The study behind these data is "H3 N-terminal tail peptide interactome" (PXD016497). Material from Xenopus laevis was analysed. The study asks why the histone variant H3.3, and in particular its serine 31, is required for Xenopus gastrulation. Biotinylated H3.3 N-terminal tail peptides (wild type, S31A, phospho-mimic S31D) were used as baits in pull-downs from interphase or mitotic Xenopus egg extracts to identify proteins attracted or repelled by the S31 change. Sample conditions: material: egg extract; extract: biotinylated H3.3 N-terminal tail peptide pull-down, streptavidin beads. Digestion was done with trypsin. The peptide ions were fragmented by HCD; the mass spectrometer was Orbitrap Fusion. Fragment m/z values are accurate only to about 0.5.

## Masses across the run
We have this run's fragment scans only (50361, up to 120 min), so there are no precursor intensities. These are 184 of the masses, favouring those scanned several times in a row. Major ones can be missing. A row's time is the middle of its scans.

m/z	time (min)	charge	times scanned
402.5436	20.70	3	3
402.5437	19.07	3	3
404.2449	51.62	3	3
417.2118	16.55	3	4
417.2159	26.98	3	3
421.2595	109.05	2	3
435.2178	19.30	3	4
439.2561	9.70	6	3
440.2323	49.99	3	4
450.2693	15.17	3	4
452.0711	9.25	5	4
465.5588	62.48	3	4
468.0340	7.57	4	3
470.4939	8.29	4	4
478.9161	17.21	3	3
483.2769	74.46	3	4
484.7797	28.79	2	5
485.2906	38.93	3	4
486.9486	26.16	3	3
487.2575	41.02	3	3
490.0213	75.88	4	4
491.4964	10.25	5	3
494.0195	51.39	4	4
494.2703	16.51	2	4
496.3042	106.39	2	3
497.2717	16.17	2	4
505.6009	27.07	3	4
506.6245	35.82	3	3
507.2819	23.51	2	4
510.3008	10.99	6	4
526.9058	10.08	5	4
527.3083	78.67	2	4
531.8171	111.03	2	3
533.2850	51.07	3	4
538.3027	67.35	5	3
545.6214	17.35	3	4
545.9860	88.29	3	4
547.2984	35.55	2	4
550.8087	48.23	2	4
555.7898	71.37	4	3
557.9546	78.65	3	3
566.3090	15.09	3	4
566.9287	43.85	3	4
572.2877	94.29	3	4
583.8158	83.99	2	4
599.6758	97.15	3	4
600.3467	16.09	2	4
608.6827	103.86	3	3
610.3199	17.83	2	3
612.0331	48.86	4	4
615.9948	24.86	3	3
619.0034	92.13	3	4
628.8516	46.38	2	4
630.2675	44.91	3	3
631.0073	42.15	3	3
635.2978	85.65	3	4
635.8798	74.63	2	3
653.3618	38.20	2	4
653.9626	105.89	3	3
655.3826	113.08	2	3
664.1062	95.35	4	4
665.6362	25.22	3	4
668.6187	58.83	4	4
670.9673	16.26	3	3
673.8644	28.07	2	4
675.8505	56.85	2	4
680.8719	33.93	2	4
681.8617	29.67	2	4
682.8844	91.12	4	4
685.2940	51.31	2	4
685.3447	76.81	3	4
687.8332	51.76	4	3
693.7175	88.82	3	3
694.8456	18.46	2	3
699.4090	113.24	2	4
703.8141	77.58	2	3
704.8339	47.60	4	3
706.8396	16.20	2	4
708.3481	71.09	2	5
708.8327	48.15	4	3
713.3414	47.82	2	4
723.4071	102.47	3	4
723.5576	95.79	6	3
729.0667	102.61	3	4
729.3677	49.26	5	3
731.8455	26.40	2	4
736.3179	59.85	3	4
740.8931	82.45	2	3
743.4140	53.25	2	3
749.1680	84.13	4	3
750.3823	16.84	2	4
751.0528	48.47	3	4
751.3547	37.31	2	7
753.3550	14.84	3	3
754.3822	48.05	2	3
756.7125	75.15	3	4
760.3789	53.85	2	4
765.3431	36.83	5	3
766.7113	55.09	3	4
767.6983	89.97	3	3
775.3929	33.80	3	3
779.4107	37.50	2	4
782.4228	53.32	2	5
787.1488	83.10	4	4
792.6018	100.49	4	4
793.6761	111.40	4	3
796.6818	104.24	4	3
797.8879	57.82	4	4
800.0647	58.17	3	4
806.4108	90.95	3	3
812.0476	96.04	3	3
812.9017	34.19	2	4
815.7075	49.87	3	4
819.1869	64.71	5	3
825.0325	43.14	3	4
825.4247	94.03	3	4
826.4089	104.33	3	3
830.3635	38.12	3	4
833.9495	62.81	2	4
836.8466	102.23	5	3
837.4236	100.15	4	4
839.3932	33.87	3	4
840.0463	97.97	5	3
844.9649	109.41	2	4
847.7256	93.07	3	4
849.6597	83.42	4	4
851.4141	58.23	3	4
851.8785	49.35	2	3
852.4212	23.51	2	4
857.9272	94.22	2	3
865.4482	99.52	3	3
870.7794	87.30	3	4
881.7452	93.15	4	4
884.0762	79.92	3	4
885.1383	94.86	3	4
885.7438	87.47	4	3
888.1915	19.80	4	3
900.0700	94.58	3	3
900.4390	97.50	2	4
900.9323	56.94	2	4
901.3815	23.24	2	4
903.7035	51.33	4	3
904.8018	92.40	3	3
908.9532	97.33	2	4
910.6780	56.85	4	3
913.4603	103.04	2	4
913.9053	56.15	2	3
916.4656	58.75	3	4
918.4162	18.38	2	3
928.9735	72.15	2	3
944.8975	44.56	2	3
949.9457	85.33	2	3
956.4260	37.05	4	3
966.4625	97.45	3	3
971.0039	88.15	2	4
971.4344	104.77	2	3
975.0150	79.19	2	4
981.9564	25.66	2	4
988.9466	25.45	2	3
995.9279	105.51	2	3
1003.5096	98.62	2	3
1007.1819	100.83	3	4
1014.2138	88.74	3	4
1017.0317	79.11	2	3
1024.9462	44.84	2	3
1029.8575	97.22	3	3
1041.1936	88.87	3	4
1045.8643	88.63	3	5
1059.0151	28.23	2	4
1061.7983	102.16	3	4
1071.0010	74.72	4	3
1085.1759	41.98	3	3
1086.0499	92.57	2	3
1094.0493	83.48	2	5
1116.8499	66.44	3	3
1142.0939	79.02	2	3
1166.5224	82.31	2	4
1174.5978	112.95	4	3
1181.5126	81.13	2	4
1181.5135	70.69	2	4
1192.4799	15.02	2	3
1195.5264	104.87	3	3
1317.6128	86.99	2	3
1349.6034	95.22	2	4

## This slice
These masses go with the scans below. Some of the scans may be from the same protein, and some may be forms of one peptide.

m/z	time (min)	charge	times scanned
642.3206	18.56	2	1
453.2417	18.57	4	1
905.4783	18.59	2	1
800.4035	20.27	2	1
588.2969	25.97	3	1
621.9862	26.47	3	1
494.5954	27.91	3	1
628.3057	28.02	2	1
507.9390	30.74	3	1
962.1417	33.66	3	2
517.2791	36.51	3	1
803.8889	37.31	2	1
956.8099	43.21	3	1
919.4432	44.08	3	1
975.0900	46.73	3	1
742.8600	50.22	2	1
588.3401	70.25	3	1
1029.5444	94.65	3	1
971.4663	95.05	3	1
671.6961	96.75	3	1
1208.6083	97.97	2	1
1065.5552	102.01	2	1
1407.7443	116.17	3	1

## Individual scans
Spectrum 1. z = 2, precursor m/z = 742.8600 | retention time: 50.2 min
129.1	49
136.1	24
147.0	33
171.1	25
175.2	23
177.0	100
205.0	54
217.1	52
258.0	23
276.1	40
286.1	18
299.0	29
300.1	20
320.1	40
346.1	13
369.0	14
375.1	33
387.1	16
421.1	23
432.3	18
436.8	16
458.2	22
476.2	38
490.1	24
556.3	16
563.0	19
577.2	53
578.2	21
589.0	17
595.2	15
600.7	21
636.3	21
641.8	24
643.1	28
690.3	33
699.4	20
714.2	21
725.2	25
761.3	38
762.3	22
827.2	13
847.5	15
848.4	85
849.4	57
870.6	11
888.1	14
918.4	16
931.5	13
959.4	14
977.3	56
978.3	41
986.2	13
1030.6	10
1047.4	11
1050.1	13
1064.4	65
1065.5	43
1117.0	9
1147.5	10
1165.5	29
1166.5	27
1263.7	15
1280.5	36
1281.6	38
Ion assignments:
y1 +K	147.0
y2 +E	276.1
y3 +V	375.1
y4 +T	476.2
y5 +T	577.2
y6 +L	690.3
y7 +A	761.3
y8 +S	848.4
y9 +E	977.3
y10 +S	1064.4
y11 +T	1165.5
y12 +D	1280.5
y13^2 +F	714.2
b2 +GF	205.0
b3 +D	320.1
b4 +T	421.1
y1-H2O	129.1
y2-H2O	258.0
y4-H2O	458.2
y9-H2O	959.4
y10-NH3	1047.4
y11-H2O	1147.5
b5-H2O	490.1
a2	177.0
y5 isotope	578.2
y7 isotope	762.3
y8 isotope	849.4
y9 isotope	978.3
y10 isotope	1065.5
Peptide call: GFDTSESALTTVEK
Probability correct: 0.99
Source protein: Coatomer subunit beta' (copb2.L, A0A8J0V9C2)

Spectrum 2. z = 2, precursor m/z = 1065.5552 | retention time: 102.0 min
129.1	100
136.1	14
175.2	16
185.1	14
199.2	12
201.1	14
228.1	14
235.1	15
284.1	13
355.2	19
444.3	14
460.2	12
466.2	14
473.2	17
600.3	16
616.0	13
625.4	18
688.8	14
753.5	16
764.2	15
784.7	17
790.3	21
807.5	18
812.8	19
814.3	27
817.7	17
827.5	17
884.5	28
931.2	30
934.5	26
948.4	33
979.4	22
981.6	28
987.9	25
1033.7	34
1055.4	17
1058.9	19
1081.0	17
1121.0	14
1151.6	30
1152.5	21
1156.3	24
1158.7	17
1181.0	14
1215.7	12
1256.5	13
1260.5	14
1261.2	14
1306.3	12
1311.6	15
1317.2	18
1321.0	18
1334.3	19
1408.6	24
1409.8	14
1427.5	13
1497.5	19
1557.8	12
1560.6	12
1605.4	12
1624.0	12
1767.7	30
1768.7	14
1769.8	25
Ion assignments:
y1 +R	175.2
y4 +LGV	444.3
y9	981.6
y11 +GI	1151.6
y17	1767.7
y17^2	884.5
y18^2 +K	948.4
b2 +SF	235.1
b4 +KP	460.2
b9	979.4
y14 or b14-H2O	1408.6
imm. Y	136.1
y11 isotope	1152.5
y17 isotope	1768.7
Peptide call: SFKPDFGAEGIYGGFLLGVR
Probability correct: 0.90
Source protein: Coatomer subunit beta' (copb2.L, A0A8J0V9C2)

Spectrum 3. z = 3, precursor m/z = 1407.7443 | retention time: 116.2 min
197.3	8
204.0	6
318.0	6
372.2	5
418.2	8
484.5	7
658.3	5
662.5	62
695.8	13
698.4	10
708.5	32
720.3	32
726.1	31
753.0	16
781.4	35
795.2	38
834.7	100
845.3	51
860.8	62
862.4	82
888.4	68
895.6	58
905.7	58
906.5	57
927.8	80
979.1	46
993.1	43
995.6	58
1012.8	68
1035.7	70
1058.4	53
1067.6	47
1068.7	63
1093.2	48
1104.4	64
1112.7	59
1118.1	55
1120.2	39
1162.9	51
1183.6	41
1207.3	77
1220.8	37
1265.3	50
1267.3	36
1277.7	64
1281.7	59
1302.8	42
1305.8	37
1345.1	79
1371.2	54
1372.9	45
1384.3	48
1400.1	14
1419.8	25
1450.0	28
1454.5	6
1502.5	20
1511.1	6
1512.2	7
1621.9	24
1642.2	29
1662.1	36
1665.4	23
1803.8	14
Ion assignments: -
Peptide call: no reliable match

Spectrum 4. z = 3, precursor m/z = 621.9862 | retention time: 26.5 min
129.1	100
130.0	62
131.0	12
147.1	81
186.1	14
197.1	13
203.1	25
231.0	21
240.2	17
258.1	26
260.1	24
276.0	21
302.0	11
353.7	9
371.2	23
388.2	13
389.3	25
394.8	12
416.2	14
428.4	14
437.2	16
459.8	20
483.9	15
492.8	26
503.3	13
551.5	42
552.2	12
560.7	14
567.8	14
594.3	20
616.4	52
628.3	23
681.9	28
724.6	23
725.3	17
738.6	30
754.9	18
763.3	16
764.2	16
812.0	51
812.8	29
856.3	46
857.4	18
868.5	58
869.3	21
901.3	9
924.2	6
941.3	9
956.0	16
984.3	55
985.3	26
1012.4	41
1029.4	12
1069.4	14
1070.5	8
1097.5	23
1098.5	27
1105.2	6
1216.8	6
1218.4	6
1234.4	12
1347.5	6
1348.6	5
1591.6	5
Ion assignments:
y1 +K	147.1
y2 +E	276.0
y3 +L	389.3
y9^2	551.5
y10 +D	1216.8
y12^2 +YE	754.9
y13^2 +N	812.0
y14^2 +L	868.5
b4^2	260.1
b6 +ED	763.3
b10	1234.4
b11^2 +Q	681.9
b12^2 +L	738.6
b12^3	492.8
y1-H2O	129.1
y2-H2O	258.1
y3-H2O	371.2
precursor-H2O^3	616.4
Peptide call: KLNYEDGREEQLLEK
Probability correct: 0.99
Source protein: Structural maintenance of chromosomes protein 2 (smc2, P50533)

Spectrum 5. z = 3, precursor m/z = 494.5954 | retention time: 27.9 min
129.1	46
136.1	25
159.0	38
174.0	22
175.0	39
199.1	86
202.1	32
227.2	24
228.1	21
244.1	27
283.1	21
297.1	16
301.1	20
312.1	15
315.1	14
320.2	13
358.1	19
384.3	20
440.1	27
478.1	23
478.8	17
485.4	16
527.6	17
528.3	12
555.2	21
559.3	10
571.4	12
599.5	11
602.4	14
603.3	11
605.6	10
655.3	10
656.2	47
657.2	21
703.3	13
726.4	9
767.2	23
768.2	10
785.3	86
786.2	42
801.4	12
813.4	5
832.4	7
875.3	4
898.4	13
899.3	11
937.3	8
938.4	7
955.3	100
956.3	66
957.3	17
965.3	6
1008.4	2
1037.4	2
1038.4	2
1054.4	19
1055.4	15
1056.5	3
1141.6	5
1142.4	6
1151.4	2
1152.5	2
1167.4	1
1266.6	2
Ion assignments:
y1 +R	175.0
y2 +H	312.1
y3 +Q	440.1
y4 +D	555.2
y5 +T	656.2
y6 +E	785.3
y7 +I	898.4
y8 +G	955.3
y8^2	478.1
y9 +V	1054.4
y9^2	527.6
y10 +S	1141.6
y10^2	571.4
b2 +IL	227.2
y6-H2O	767.2
y6-H2O^2	384.3
y8-H2O	937.3
y9-NH3	1037.4
b11-H2O	1152.5
a2	199.1
y5 isotope	657.2
y6-H2O isotope	768.2
y6 isotope	786.2
y8 isotope	956.3
y9 isotope	1055.4
Peptide call: ILNSVGIETDQHR
Probability correct: 0.99
Source protein: Large ribosomal subunit protein P2 (rplp2.L, Q0IHG1)

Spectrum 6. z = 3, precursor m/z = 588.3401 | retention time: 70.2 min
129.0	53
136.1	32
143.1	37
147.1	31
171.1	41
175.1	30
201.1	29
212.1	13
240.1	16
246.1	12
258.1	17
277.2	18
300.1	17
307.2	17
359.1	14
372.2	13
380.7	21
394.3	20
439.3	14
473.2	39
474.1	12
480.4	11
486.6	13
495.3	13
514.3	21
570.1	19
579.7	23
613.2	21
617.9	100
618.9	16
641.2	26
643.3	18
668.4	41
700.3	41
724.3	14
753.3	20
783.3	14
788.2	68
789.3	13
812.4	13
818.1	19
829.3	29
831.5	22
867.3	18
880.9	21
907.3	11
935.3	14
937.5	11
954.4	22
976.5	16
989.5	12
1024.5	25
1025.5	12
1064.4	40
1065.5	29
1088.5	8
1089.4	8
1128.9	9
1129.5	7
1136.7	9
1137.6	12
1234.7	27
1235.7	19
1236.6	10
Ion assignments:
y1 +K	147.1
y2 +V	246.1
y3 +L	359.1
y7	753.3
y9 +AL	937.5
y10 +S	1024.5
y11 +L	1137.6
y12 +P	1234.7
y12^2	617.9
y13^2 +T	668.4
b2 +VA	171.1
b3 +E	300.1
y1-H2O	129.0
b11-H2O	1129.5
a2	143.1
y10 isotope	1025.5
y12 isotope	1235.7
Peptide call: VAEQTPLSALHVASLVK
Probability correct: 0.99
Source protein: aldehyde dehydrogenase (NAD(+)) (aldh2.L, Q6DCT5)

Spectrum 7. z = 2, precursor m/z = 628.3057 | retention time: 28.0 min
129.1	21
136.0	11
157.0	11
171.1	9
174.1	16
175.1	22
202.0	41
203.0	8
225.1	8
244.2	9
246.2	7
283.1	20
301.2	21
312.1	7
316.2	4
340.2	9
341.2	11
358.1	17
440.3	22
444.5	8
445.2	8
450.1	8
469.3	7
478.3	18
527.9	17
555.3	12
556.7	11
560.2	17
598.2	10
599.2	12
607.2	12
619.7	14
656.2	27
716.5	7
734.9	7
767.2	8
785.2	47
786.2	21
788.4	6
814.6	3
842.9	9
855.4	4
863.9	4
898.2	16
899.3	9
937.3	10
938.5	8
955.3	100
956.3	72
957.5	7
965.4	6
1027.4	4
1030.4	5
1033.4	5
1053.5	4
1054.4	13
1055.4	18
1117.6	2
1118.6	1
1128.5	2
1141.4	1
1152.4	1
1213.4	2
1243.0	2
Against scan 5, the neutral mass is about 226.17 Da lighter. The peaks in common include scan 5's y5, y6, y7, y8, y8^2, y9, y9^2 and y10.
Ion assignments:
y1 +R	175.1
y2 +H	312.1
y3 +Q	440.3
y4 +D	555.3
y5 +T	656.2
y6 +E	785.2
y7 +I	898.2
y8 +G	955.3
y8^2	478.3
y9 +V	1054.4
y9^2	527.9
y10 +S	1141.4
b2 +NS	202.0
b3 +V	301.2
b4 +G	358.1
y1-H2O	157.0
y6-H2O	767.2
y8-H2O	937.3
y8-H2O^2	469.3
b3-H2O	283.1
b4-H2O	340.2
b4-NH3	341.2
a2	174.1
a8	788.4
a10	1053.5
y6 isotope	786.2
y7 isotope	899.3
y8 isotope	956.3
Peptide call: NSVGIETDQHR
Probability correct: 0.99
Source protein: Large ribosomal subunit protein P2 (rplp2.L, Q0IHG1)

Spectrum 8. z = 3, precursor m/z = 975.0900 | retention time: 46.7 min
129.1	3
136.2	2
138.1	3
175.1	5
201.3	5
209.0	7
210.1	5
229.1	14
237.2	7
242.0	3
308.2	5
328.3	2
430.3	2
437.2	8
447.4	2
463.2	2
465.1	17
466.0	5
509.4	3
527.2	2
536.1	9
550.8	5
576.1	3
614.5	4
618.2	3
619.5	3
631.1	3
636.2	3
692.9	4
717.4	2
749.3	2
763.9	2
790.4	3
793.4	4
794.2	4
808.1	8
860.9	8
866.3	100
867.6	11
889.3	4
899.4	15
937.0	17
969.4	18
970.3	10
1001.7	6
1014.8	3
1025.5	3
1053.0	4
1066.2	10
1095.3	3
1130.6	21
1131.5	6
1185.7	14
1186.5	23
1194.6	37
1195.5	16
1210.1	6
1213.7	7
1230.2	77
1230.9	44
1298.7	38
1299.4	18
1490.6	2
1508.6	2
Ion assignments:
y1 +R	175.1
y6	576.1
y14^2	808.1
y16^2 +EE	937.0
y18^2 +EE	1066.2
y19^2 +E	1130.6
y20^2 +Q	1194.6
y21^2 +A	1230.2
y22^2 +H	1298.7
y22^3	866.3
y23^3 +V	899.4
b2 +DL	229.1
b3 +V	328.3
b4 +H	465.1
b5 +A	536.1
b7 +QE	793.4
b20^2	1210.1
y4-H2O	430.3
y9-NH3	1025.5
a4	437.2
y20-H2O^2 or y20-NH3^2	1185.7
precursor-H2O^3	969.4
imm. Y	136.2
b4 isotope	466.0
Peptide call: DLVHAQEEEEEEEEGQRFYAGGSER
Probability correct: 0.99
Source protein: NSFL1 cofactor p47 (nsfl1c.L, Q7ZYT4)

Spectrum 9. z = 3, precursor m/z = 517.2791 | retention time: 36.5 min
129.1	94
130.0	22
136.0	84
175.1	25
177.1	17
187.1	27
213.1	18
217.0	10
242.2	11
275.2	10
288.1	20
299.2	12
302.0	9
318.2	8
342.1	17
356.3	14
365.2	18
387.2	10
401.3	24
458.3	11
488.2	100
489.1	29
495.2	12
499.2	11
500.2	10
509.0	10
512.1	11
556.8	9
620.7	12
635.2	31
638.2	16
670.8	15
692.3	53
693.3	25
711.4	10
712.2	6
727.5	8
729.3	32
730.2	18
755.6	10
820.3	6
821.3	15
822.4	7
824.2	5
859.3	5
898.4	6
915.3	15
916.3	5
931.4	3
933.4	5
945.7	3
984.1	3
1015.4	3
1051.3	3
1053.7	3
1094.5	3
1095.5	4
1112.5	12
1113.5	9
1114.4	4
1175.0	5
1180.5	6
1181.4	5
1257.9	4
Ion assignments:
y1 +R	175.1
y2 +L	288.1
y3 +L	401.3
y4 +S	488.2
y5 +F	635.2
y5^2	318.2
y6 +G	692.3
y7 +E	821.3
y9 +DD	1051.3
y10 +E	1180.5
y12^2 +LK	711.4
b2 +KL	242.2
b4 +KE	499.2
b6 +DD	729.3
b6^2	365.2
b8 +EG	915.3
b8^2	458.3
b6-H2O^2	356.3
b8-NH3	898.4
y4 isotope	489.1
y6 isotope	693.3
b6 isotope	730.2
y7 isotope	822.4
b8 isotope	916.3
y10 isotope	1181.4
Peptide call: KLKEDDEGFSLLR
Probability correct: 0.99
Source protein: X-ray repair cross-complementing protein 5 (xrcc5.L, Q6DDS9)

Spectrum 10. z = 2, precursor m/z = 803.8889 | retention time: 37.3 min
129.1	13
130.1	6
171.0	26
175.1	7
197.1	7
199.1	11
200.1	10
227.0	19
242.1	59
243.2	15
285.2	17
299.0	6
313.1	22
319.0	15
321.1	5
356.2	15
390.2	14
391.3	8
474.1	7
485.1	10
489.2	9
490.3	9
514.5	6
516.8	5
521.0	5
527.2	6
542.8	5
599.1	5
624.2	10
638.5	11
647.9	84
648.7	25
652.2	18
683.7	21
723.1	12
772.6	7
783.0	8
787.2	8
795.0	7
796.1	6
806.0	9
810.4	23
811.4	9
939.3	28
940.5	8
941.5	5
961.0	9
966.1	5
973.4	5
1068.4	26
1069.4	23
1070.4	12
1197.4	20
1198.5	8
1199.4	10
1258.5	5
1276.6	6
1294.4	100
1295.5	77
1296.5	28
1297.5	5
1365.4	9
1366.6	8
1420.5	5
Ion assignments:
y1 +R	175.1
y3 +GS	319.0
y4 +A	390.2
y5 +V	489.2
y6 +Y	652.2
y8 +SA	810.4
y9 +E	939.3
y10 +E	1068.4
y11 +E	1197.4
y11^2	599.1
y12 +P	1294.4
y12^2	647.9
y13 +A	1365.4
b2 +LG	171.0
b3 +A	242.1
b4 +A	313.1
y12-H2O	1276.6
b12-H2O	1199.4
precursor-H2O^2	795.0
y8 isotope	811.4
y11 isotope	1198.5
y12 isotope	1295.5
Peptide call: LGAAPEEESAYVAGSR
Probability correct: 0.99
Source protein: a variant or close relative of NSFL1 cofactor p47 (nsfl1c.L, Q7ZYT4)

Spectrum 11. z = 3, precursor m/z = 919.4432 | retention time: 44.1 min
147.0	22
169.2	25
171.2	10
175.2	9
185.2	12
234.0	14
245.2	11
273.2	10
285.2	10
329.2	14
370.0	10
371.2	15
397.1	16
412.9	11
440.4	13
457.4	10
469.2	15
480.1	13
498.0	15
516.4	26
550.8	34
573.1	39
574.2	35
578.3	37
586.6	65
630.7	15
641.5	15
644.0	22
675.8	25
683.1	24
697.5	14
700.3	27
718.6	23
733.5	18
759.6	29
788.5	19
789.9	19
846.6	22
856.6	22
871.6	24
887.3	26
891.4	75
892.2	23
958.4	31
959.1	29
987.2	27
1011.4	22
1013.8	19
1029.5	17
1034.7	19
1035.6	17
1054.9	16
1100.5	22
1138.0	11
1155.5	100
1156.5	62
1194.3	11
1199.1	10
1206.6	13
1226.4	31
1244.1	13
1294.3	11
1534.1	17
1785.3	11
Ion assignments:
y1 +K	147.0
y5	573.1
y6 +A	644.0
y11	987.2
y13 +PA	1155.5
y13^2	578.3
y14 +A	1226.4
b2 +LA	185.2
b10	887.3
b11 +A	958.4
b12 +A	1029.5
b13 +A	1100.5
b13^2	550.8
b14^2 +A	586.6
b5-H2O	498.0
b12-H2O or y25-H2O^2	1011.4
y13 isotope	1156.5
Peptide call: LASM[+15.9949]PSGGAVAAAASGGSAAPAAGGSAAPAEEK
Probability correct: 0.90
Source protein: Large ribosomal subunit protein P2 (rplp2.L, Q0IHG1)

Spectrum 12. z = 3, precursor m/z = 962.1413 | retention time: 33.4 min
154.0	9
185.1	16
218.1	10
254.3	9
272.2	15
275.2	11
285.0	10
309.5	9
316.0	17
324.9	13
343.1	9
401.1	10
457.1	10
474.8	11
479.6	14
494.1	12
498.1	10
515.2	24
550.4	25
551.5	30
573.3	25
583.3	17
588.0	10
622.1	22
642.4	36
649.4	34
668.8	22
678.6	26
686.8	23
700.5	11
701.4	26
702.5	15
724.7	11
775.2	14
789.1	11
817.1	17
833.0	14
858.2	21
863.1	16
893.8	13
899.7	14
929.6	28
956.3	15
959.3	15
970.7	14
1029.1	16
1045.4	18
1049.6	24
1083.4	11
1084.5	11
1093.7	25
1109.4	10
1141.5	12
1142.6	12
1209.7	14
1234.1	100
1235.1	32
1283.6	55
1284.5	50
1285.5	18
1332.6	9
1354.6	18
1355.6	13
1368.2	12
Relative to scan 11, the neutral mass is about 128.09 Da heavier. The peaks in common include scan 11's b2. Shifted by that mass, divided by the ion's charge: scan 11's y1 to 275.2 (y2 here), y5 to 701.4 (y6 here), y13 to 1283.6 (y14 here), y13^2 to 642.4 (y14^2 here), y14 to 1354.6 (y15 here).
Ion assignments:
y2 +KK	275.2
y6	701.4
y14	1283.6
y14^2	642.4
y15 +A	1354.6
y26^2	1084.5
y30^2	1234.1
b2 +LA	185.1
b3 +S	272.2
b17^2	686.8
b4-H2O	401.1
y4-H2O or b12^2	515.2
y28^2 or b29^2	1141.5
precursor-H2O^3	956.3
y6 isotope	702.5
y14 isotope	1284.5
y15 isotope	1355.6
Peptide call: LASM[+15.9949]PSGGAVAAAASGGSAAPAAGGSAAPAEEKK
Probability correct: 0.90
Source protein: Large ribosomal subunit protein P2 (rplp2.L, Q0IHG1)

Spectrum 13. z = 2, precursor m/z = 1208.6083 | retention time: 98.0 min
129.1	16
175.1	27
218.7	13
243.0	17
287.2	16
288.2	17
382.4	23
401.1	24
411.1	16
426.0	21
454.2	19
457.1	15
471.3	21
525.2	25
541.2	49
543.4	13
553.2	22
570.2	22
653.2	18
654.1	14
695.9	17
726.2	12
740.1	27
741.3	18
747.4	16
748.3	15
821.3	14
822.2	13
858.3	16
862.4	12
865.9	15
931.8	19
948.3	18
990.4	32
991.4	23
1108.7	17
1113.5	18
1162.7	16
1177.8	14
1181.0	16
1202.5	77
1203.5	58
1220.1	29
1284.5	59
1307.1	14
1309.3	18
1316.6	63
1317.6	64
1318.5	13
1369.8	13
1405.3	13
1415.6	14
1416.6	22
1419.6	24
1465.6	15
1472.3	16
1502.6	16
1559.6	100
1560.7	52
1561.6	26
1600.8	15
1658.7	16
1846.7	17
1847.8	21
Ion assignments:
y1 +R	175.1
y2 +L	288.2
y3 +L	401.1
y6 +FQA	747.4
y7 +D	862.4
y8 +Q	990.4
y10 +PD	1202.5
y11 +N	1316.6
y12 +V	1415.6
y13 +S	1502.6
y14 +G	1559.6
y15 +V	1658.7
y17 +TS	1846.7
b6	570.2
y4-H2O	454.2
b6-NH3	553.2
b7-H2O	653.2
y8 isotope	991.4
y10 isotope	1203.5
y11 isotope	1317.6
y14 isotope	1560.7
y17 isotope	1847.8
Peptide call: LADGNVTSVGSVNPDQDFQALLR
Probability correct: 0.99
Source protein: X-ray repair cross-complementing protein 5 (xrcc5.L, Q6DDS9)

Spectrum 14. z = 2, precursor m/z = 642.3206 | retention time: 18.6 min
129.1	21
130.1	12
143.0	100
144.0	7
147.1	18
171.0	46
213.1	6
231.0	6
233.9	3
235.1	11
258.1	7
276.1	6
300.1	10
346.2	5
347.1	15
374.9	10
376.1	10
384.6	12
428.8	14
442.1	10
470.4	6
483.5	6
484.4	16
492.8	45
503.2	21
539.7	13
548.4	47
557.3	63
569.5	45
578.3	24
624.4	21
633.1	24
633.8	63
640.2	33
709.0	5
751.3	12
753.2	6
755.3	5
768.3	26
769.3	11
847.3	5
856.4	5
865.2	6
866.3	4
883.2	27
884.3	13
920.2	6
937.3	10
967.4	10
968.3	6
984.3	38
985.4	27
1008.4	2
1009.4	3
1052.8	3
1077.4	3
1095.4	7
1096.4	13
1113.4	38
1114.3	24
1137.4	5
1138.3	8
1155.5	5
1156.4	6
Ion assignments:
y1 +K	147.1
y2 +E	276.1
y3 +A	347.1
y4 +R	503.2
y5 +H	640.2
y6 +Q	768.3
y6^2	384.6
y7 +D	883.2
y7^2	442.1
y8 +T	984.3
y8^2	492.8
y9 +E	1113.4
y9^2	557.3
b2 +GI	171.0
b3 +E	300.1
b8	937.3
b9 +A	1008.4
b10 +E	1137.4
b10^2	569.5
y2-H2O	258.1
y6-NH3	751.3
y8-NH3	967.4
y9-H2O	1095.4
y9-NH3	1096.4
a2	143.0
a7	753.2
precursor-H2O^2	633.1
y6 isotope	769.3
y7 isotope	884.3
y8-NH3 isotope	968.3
y8 isotope	985.4
y9 isotope	1114.3
Peptide call: GIETDQHRAEK
Probability correct: 0.99
Source protein: Large ribosomal subunit protein P2 (rplp2.L, Q0IHG1)

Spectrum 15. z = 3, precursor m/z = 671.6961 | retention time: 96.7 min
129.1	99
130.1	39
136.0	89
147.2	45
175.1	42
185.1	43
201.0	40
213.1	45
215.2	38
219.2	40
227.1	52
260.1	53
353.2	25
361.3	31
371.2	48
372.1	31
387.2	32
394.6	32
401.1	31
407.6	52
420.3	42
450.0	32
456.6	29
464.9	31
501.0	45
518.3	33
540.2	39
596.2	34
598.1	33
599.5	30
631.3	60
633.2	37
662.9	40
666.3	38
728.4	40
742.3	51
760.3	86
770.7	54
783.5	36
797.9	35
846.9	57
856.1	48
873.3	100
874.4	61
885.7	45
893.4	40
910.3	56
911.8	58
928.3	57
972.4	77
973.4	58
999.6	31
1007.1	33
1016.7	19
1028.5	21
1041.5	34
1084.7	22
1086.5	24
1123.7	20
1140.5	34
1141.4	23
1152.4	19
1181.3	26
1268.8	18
Ion assignments:
y2 +LK	260.1
y5 +LEE	631.3
y6 +E	760.3
y7 +L	873.3
y8 +V	972.4
b6	742.3
b8 +DA	928.3
b8^2	464.9
b9 +L	1041.5
b10 +V	1140.5
y7 isotope	874.4
y8 isotope	973.4
b10 isotope	1141.4
Peptide call: EKQQEVDALVLELEELK
Probability correct: 0.95
Source protein: Structural maintenance of chromosomes protein 2 (smc2, P50533)

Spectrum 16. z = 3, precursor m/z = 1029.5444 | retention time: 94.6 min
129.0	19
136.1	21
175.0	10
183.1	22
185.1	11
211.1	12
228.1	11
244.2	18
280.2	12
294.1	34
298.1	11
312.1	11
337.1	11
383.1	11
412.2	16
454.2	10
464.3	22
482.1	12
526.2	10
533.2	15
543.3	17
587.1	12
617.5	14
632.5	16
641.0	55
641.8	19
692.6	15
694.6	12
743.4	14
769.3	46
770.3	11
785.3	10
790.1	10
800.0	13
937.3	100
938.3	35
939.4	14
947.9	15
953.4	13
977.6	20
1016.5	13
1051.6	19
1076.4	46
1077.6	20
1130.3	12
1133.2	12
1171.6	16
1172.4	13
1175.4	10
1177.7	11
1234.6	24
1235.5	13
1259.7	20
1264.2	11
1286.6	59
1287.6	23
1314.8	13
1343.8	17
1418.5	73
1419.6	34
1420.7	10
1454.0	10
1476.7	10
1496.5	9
Ion assignments:
y2 +PK	244.2
y4 +PA	412.2
y5 +M	543.3
y7 +PE	769.3
y9 +PA	937.3
y12 +PSI	1234.6
y14 +PS	1418.5
b6	641.0
b10	1076.4
b11^2 +P	587.1
b12 +I	1286.6
b13^2 +P	692.6
y1-H2O	129.0
y3-NH3 or b3-H2O	298.1
b5-H2O or y5-NH3	526.2
y7 isotope	770.3
y9 isotope	938.3
b10 isotope	1077.6
y12 isotope	1235.5
b12 isotope	1287.6
y14 isotope	1419.6
Peptide call: ESVEVPHQAVPIPITAPSPSIPAPEMPAPK
Probability correct: 0.99
Source protein: Coatomer subunit beta' (copb2.L, A0A8J0V9C2)

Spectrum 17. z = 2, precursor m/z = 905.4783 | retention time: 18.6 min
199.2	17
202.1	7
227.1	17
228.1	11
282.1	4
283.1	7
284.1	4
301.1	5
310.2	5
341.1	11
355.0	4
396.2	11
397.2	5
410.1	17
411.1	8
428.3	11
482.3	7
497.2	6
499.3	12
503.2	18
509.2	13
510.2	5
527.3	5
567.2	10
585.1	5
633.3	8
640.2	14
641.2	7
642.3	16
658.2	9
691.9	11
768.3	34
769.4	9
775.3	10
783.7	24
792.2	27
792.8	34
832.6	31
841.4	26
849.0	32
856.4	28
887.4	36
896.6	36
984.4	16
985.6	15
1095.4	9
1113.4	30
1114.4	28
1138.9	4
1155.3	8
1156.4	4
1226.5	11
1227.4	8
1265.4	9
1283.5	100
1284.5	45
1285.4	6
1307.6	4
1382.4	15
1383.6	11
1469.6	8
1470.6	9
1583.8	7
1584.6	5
Against scan 5, the neutral mass is about 328.18 Da heavier. The peaks in common include scan 5's b2. Shifted by that mass: that scan's y1 to 503.2 (y4 here), y2 to 640.2 (y5 here), y3 to 768.3 (y6 here), y5 to 984.4 (y8 here), y6 to 1113.4 (y9 here).
Ion assignments:
y4	503.2
y5 +H	640.2
y6 +Q	768.3
y8 +TD	984.4
y9 +E	1113.4
y10 +I	1226.5
y11 +G	1283.5
y11^2	642.3
y12 +V	1382.4
y12^2	691.9
y13 +S	1469.6
y14 +N	1583.8
y14^2	792.8
y15^2 +L	849.0
b2 +IL	227.1
b3 +N	341.1
b4 +S	428.3
b5 +V	527.3
b12	1307.6
b15^2 +RAE	832.6
y9-H2O	1095.4
y11-H2O	1265.4
y11-H2O^2	633.3
b4-H2O	410.1
b5-H2O	509.2
b6-NH3	567.2
a2	199.2
a5	499.3
precursor-H2O^2	896.6
y5 isotope	641.2
y6 isotope	769.4
y10 isotope	1227.4
y11 isotope	1284.5
y12 isotope	1383.6
y13 isotope	1470.6
y14 isotope	1584.6
Peptide call: ILNSVGIETDQHRAEK
Probability correct: 0.99
Source protein: Large ribosomal subunit protein P2 (rplp2.L, Q0IHG1)

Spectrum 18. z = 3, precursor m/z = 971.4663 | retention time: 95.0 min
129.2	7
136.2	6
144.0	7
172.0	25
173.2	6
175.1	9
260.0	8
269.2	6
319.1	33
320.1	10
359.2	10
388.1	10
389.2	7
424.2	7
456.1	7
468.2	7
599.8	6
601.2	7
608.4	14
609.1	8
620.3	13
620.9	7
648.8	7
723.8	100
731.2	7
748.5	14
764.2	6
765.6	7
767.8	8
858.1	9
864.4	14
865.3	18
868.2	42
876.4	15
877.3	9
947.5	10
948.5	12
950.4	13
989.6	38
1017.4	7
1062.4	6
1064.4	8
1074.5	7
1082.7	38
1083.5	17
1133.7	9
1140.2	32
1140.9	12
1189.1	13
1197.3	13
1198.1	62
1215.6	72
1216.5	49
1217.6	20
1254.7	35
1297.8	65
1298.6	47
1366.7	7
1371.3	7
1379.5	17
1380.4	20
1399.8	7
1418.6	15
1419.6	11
Ion assignments:
y1 +R	175.1
y3 +AI	359.2
y5 +LE	601.2
y6 +F	748.5
y7 +Q	876.4
y8 +A	947.5
y11 +PGN	1215.6
y11^2	608.4
y17^2	989.6
y19^2 +GE	1082.7
y20^2 +D	1140.2
y23^2 +SLD	1297.8
y24^2 +F	1371.3
y25^2 +G	1399.8
b2 +NG	172.0
b3 +F	319.1
b9^2	468.2
b4-H2O	388.1
b7-H2O	731.2
a2	144.0
imm. Y	136.2
y7 isotope	877.3
y11 isotope	1216.5
Peptide call: NGFSLDDGELRSYQDPGNAQFLEAIR
Probability correct: 0.50
Could also be: NGFSLDDGEIRSYQDPGNAQFLEAIR (0.50)
These differ only by I and L, which have the same mass.
Source protein: NSFL1 cofactor p47 (nsfl1c.L, Q7ZYT4)

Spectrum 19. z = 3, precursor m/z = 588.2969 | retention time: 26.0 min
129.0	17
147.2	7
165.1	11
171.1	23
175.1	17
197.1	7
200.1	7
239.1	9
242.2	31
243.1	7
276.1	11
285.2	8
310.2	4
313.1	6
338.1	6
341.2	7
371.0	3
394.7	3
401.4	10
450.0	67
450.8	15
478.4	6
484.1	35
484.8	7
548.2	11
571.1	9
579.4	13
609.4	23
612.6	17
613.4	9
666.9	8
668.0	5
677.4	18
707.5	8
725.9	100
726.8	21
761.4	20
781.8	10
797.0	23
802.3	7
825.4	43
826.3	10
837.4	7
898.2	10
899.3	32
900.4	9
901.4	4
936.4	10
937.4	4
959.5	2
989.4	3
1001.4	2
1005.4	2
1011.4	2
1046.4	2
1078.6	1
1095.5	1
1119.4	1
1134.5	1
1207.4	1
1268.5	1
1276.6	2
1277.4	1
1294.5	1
Against scan 10, this peptide measures about 156.11 Da heavier. Recurring here: that scan's b2, b3, b4 and y1. Moved by the same mass, divided by the ion's charge: that scan's y9 to 1095.5 (y10 here), y11^2 to 677.4 (y12^2 here), y12^2 to 725.9 (y13^2 here).
Ion assignments:
y1 +R	175.1
y9^2	484.1
y10 +E	1095.5
y10^2	548.2
y11^2 +E	612.6
y12^2 +E	677.4
y13^2 +P	725.9
y14^2 +A	761.4
y15^2 +A	797.0
y16^2 +G	825.4
b2 +LG	171.1
b3 +A	242.2
b4 +A	313.1
b12^2	609.4
a4	285.2
Peptide call: LGAAPEEESAYVAGSRR
Probability correct: 0.99
Source protein: a variant or close relative of NSFL1 cofactor p47 (nsfl1c.L, Q7ZYT4)

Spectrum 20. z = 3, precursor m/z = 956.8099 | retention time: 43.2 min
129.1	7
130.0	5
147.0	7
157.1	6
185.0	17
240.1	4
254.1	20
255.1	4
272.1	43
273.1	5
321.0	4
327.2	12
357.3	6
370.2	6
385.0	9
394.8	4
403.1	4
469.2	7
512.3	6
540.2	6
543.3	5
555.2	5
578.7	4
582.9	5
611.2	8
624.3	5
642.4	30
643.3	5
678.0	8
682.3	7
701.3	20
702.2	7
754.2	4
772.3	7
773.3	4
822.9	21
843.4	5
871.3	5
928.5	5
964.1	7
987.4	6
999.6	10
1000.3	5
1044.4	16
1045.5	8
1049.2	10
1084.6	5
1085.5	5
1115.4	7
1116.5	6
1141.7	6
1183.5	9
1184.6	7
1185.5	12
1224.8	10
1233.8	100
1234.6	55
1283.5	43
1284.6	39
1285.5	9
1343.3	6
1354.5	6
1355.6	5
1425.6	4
Relative to scan 12, this peptide measures about 15.99 Da lighter. Shared peaks include scan 12's b2, b3, y14, y14^2, y15 and y30^2.
Ion assignments:
y1 +K	147.0
y8	843.4
y10 +GS	987.4
y11 +G	1044.4
y12 +A	1115.4
y14 +PA	1283.5
y14^2	642.4
y15 +A	1354.5
y16 +A	1425.6
y22^2	928.5
y23^2 +A	964.1
y24^2 +A	999.6
y28^2	1141.7
y29^2 +S	1185.5
y30^2 +P	1233.8
y30^3	822.9
b2 +LA	185.0
b3 +S	272.1
b4 +M	403.1
b10	871.3
y1-H2O	129.1
b3-H2O	254.1
b4-H2O	385.0
a2	157.1
y6 or b8	701.3
y25^2 or b27^2	1049.2
y11 isotope	1045.5
y12 isotope	1116.5
y14 isotope	1284.6
y15 isotope	1355.6
Peptide call: LASMPSGGAVAAAASGGSAAPAAGGSAAPAEEKK
Probability correct: 0.99
Source protein: Large ribosomal subunit protein P2 (rplp2.L, Q0IHG1)

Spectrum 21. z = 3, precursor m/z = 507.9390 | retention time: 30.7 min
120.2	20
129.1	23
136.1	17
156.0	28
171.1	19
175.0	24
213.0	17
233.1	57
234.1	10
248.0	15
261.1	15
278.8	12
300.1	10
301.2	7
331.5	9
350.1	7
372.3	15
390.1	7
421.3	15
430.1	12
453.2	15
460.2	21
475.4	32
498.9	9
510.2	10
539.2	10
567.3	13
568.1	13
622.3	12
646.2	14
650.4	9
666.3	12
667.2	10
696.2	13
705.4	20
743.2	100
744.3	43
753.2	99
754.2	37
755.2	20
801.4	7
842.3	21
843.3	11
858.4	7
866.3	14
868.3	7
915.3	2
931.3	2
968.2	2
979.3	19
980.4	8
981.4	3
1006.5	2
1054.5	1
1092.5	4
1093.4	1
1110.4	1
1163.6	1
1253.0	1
Ion assignments:
y1 +R	175.0
y6	646.2
y7 +P	743.2
y7^2	372.3
y8 +V	842.3
y9 +H	979.3
b2 +LG	171.1
b8^2	390.1
b7-H2O^2	331.5
b9-H2O	858.4
y4 or b5	430.1
y7 isotope	744.3
y8 isotope	843.3
y9 isotope	980.4
Peptide call: LGSTALHVPSEASPR
Probability correct: 0.99
Source protein: NSFL1 cofactor p47 (nsfl1c.L, Q7ZYT4)

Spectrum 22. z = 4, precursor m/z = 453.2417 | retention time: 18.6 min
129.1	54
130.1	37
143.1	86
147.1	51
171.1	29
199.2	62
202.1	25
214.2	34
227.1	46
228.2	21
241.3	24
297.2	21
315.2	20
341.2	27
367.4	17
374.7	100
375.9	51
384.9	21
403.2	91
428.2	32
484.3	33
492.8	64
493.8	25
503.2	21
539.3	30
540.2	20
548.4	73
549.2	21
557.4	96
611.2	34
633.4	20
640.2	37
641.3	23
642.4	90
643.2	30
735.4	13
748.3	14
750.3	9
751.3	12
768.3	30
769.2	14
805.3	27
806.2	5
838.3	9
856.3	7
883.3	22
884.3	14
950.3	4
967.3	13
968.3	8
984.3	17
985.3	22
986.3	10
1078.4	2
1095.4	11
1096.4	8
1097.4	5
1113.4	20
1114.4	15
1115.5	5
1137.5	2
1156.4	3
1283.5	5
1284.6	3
Same neutral mass as scan 17, in a different charge state and at about the same time. Shared peaks include scan 17's b3, b4, y4, y5, y8, y9, y11 and y11^2.
Ion assignments:
y1 +K	147.1
y4 +RAE	503.2
y5 +H	640.2
y6^2 +Q	384.9
y7 +D	883.3
y8 +T	984.3
y8^2	492.8
y9 +E	1113.4
y9^2	557.4
y11 +GI	1283.5
y11^2	642.4
y13^2 +SV	735.4
b2 +IL	227.1
b3 +N	341.2
b3^2	171.1
b4 +S	428.2
y1-H2O	129.1
y6-H2O	750.3
y6-NH3	751.3
y11-H2O^2	633.4
a2	199.2
y6 or b14^2	768.3
y7 isotope	884.3
y9 isotope	1114.4
y11 isotope	1284.6
Peptide call: ILNSVGIETDQHRAEK
Probability correct: 0.99
Source protein: Large ribosomal subunit protein P2 (rplp2.L, Q0IHG1)

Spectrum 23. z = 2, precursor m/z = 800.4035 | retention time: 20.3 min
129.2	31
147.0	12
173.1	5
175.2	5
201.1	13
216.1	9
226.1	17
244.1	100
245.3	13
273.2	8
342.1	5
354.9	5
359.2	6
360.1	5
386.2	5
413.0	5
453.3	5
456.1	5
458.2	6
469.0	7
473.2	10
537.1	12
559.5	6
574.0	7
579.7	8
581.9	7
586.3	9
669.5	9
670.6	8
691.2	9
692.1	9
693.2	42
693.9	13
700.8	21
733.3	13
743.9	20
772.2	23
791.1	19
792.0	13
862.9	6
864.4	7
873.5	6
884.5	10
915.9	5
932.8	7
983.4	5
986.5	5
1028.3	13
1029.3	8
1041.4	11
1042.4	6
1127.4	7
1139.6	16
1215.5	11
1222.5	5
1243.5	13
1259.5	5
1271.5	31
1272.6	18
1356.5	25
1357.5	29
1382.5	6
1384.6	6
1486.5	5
Ion assignments:
y1 +K	147.0
y2 +P	244.1
y3 +D	359.2
y5 +VK	586.3
y6 +F	733.3
y8 +SY	983.4
y10 +SG	1127.4
y12 +GS	1271.5
y13^2 +Q	700.8
y14 +S	1486.5
y14^2	743.9
b2 +IS	201.1
b4 +QG	386.2
b5 +S	473.2
b13	1356.5
y1-H2O	129.2
y2-H2O	226.1
y3-NH3	342.1
y13-NH3	1382.5
b5-NH3	456.1
a2	173.1
a10	986.5
precursor-H2O^2	791.1
y12 isotope	1272.6
Peptide call: ISQGSSGSYFVKDPK
Probability correct: 0.99
Source protein: Phosphatidylinositol 4-kinase type 2-beta (pi4k2b, Q6DCQ8)

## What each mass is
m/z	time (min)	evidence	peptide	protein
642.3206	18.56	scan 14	GIETDQHRAEK	rplp2.L
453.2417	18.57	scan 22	ILNSVGIETDQHRAEK	rplp2.L
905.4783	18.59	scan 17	ILNSVGIETDQHRAEK	rplp2.L
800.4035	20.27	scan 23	ISQGSSGSYFVKDPK	pi4k2b
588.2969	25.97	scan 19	LGAAPEEESAYVAGSRR	a variant or close relative of nsfl1c.L
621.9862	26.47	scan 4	KLNYEDGREEQLLEK	smc2
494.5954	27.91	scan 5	ILNSVGIETDQHR	rplp2.L
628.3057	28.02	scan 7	NSVGIETDQHR	rplp2.L
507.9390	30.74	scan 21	LGSTALHVPSEASPR	nsfl1c.L
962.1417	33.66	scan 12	LASM[+15.9949]PSGGAVAAAASGGSAAPAAGGSAAPAEEKK	rplp2.L
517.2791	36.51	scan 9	KLKEDDEGFSLLR	xrcc5.L
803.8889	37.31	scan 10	LGAAPEEESAYVAGSR	a variant or close relative of nsfl1c.L
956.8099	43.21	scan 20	LASMPSGGAVAAAASGGSAAPAAGGSAAPAEEKK	rplp2.L
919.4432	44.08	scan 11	LASM[+15.9949]PSGGAVAAAASGGSAAPAAGGSAAPAEEK	rplp2.L
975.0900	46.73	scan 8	DLVHAQEEEEEEEEGQRFYAGGSER	nsfl1c.L
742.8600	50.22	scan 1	GFDTSESALTTVEK	copb2.L
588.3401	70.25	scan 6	VAEQTPLSALHVASLVK	aldh2.L
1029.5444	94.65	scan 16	ESVEVPHQAVPIPITAPSPSIPAPEMPAPK	copb2.L
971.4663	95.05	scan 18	NGFSLDDGELRSYQDPGNAQFLEAIR (I or L uncertain)	nsfl1c.L
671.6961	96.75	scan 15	EKQQEVDALVLELEELK	smc2
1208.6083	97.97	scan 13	LADGNVTSVGSVNPDQDFQALLR	xrcc5.L
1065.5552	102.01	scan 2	SFKPDFGAEGIYGGFLLGVR	copb2.L
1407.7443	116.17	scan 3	unlabelled	-

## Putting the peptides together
- Scans 1, 2 and 16: 3 peptides of Coatomer subunit beta' (copb2.L, A0A8J0V9C2). These scans cover residues 423-442 and 841-884 of its 920 residues.
- Scans 4 and 15: 2 peptides of Structural maintenance of chromosomes protein 2 (smc2, P50533). These scans cover residues 468-482 and 815-831 of its 1203 residues.
- Scans 5, 7, 11, 12, 14, 17, 20 and 22: 6 peptides of Large ribosomal subunit protein P2 (rplp2.L, Q0IHG1). These scans cover residues 26-41 and 62-95 of its 115 residues.
- Scans 8, 10, 18, 19 and 21: 5 peptides of NSFL1 cofactor p47 (nsfl1c.L, Q7ZYT4) or of its close relatives.
- Scans 9 and 13: 2 peptides of X-ray repair cross-complementing protein 5 (xrcc5.L, Q6DDS9). These scans cover residues 563-598 of its 726 residues.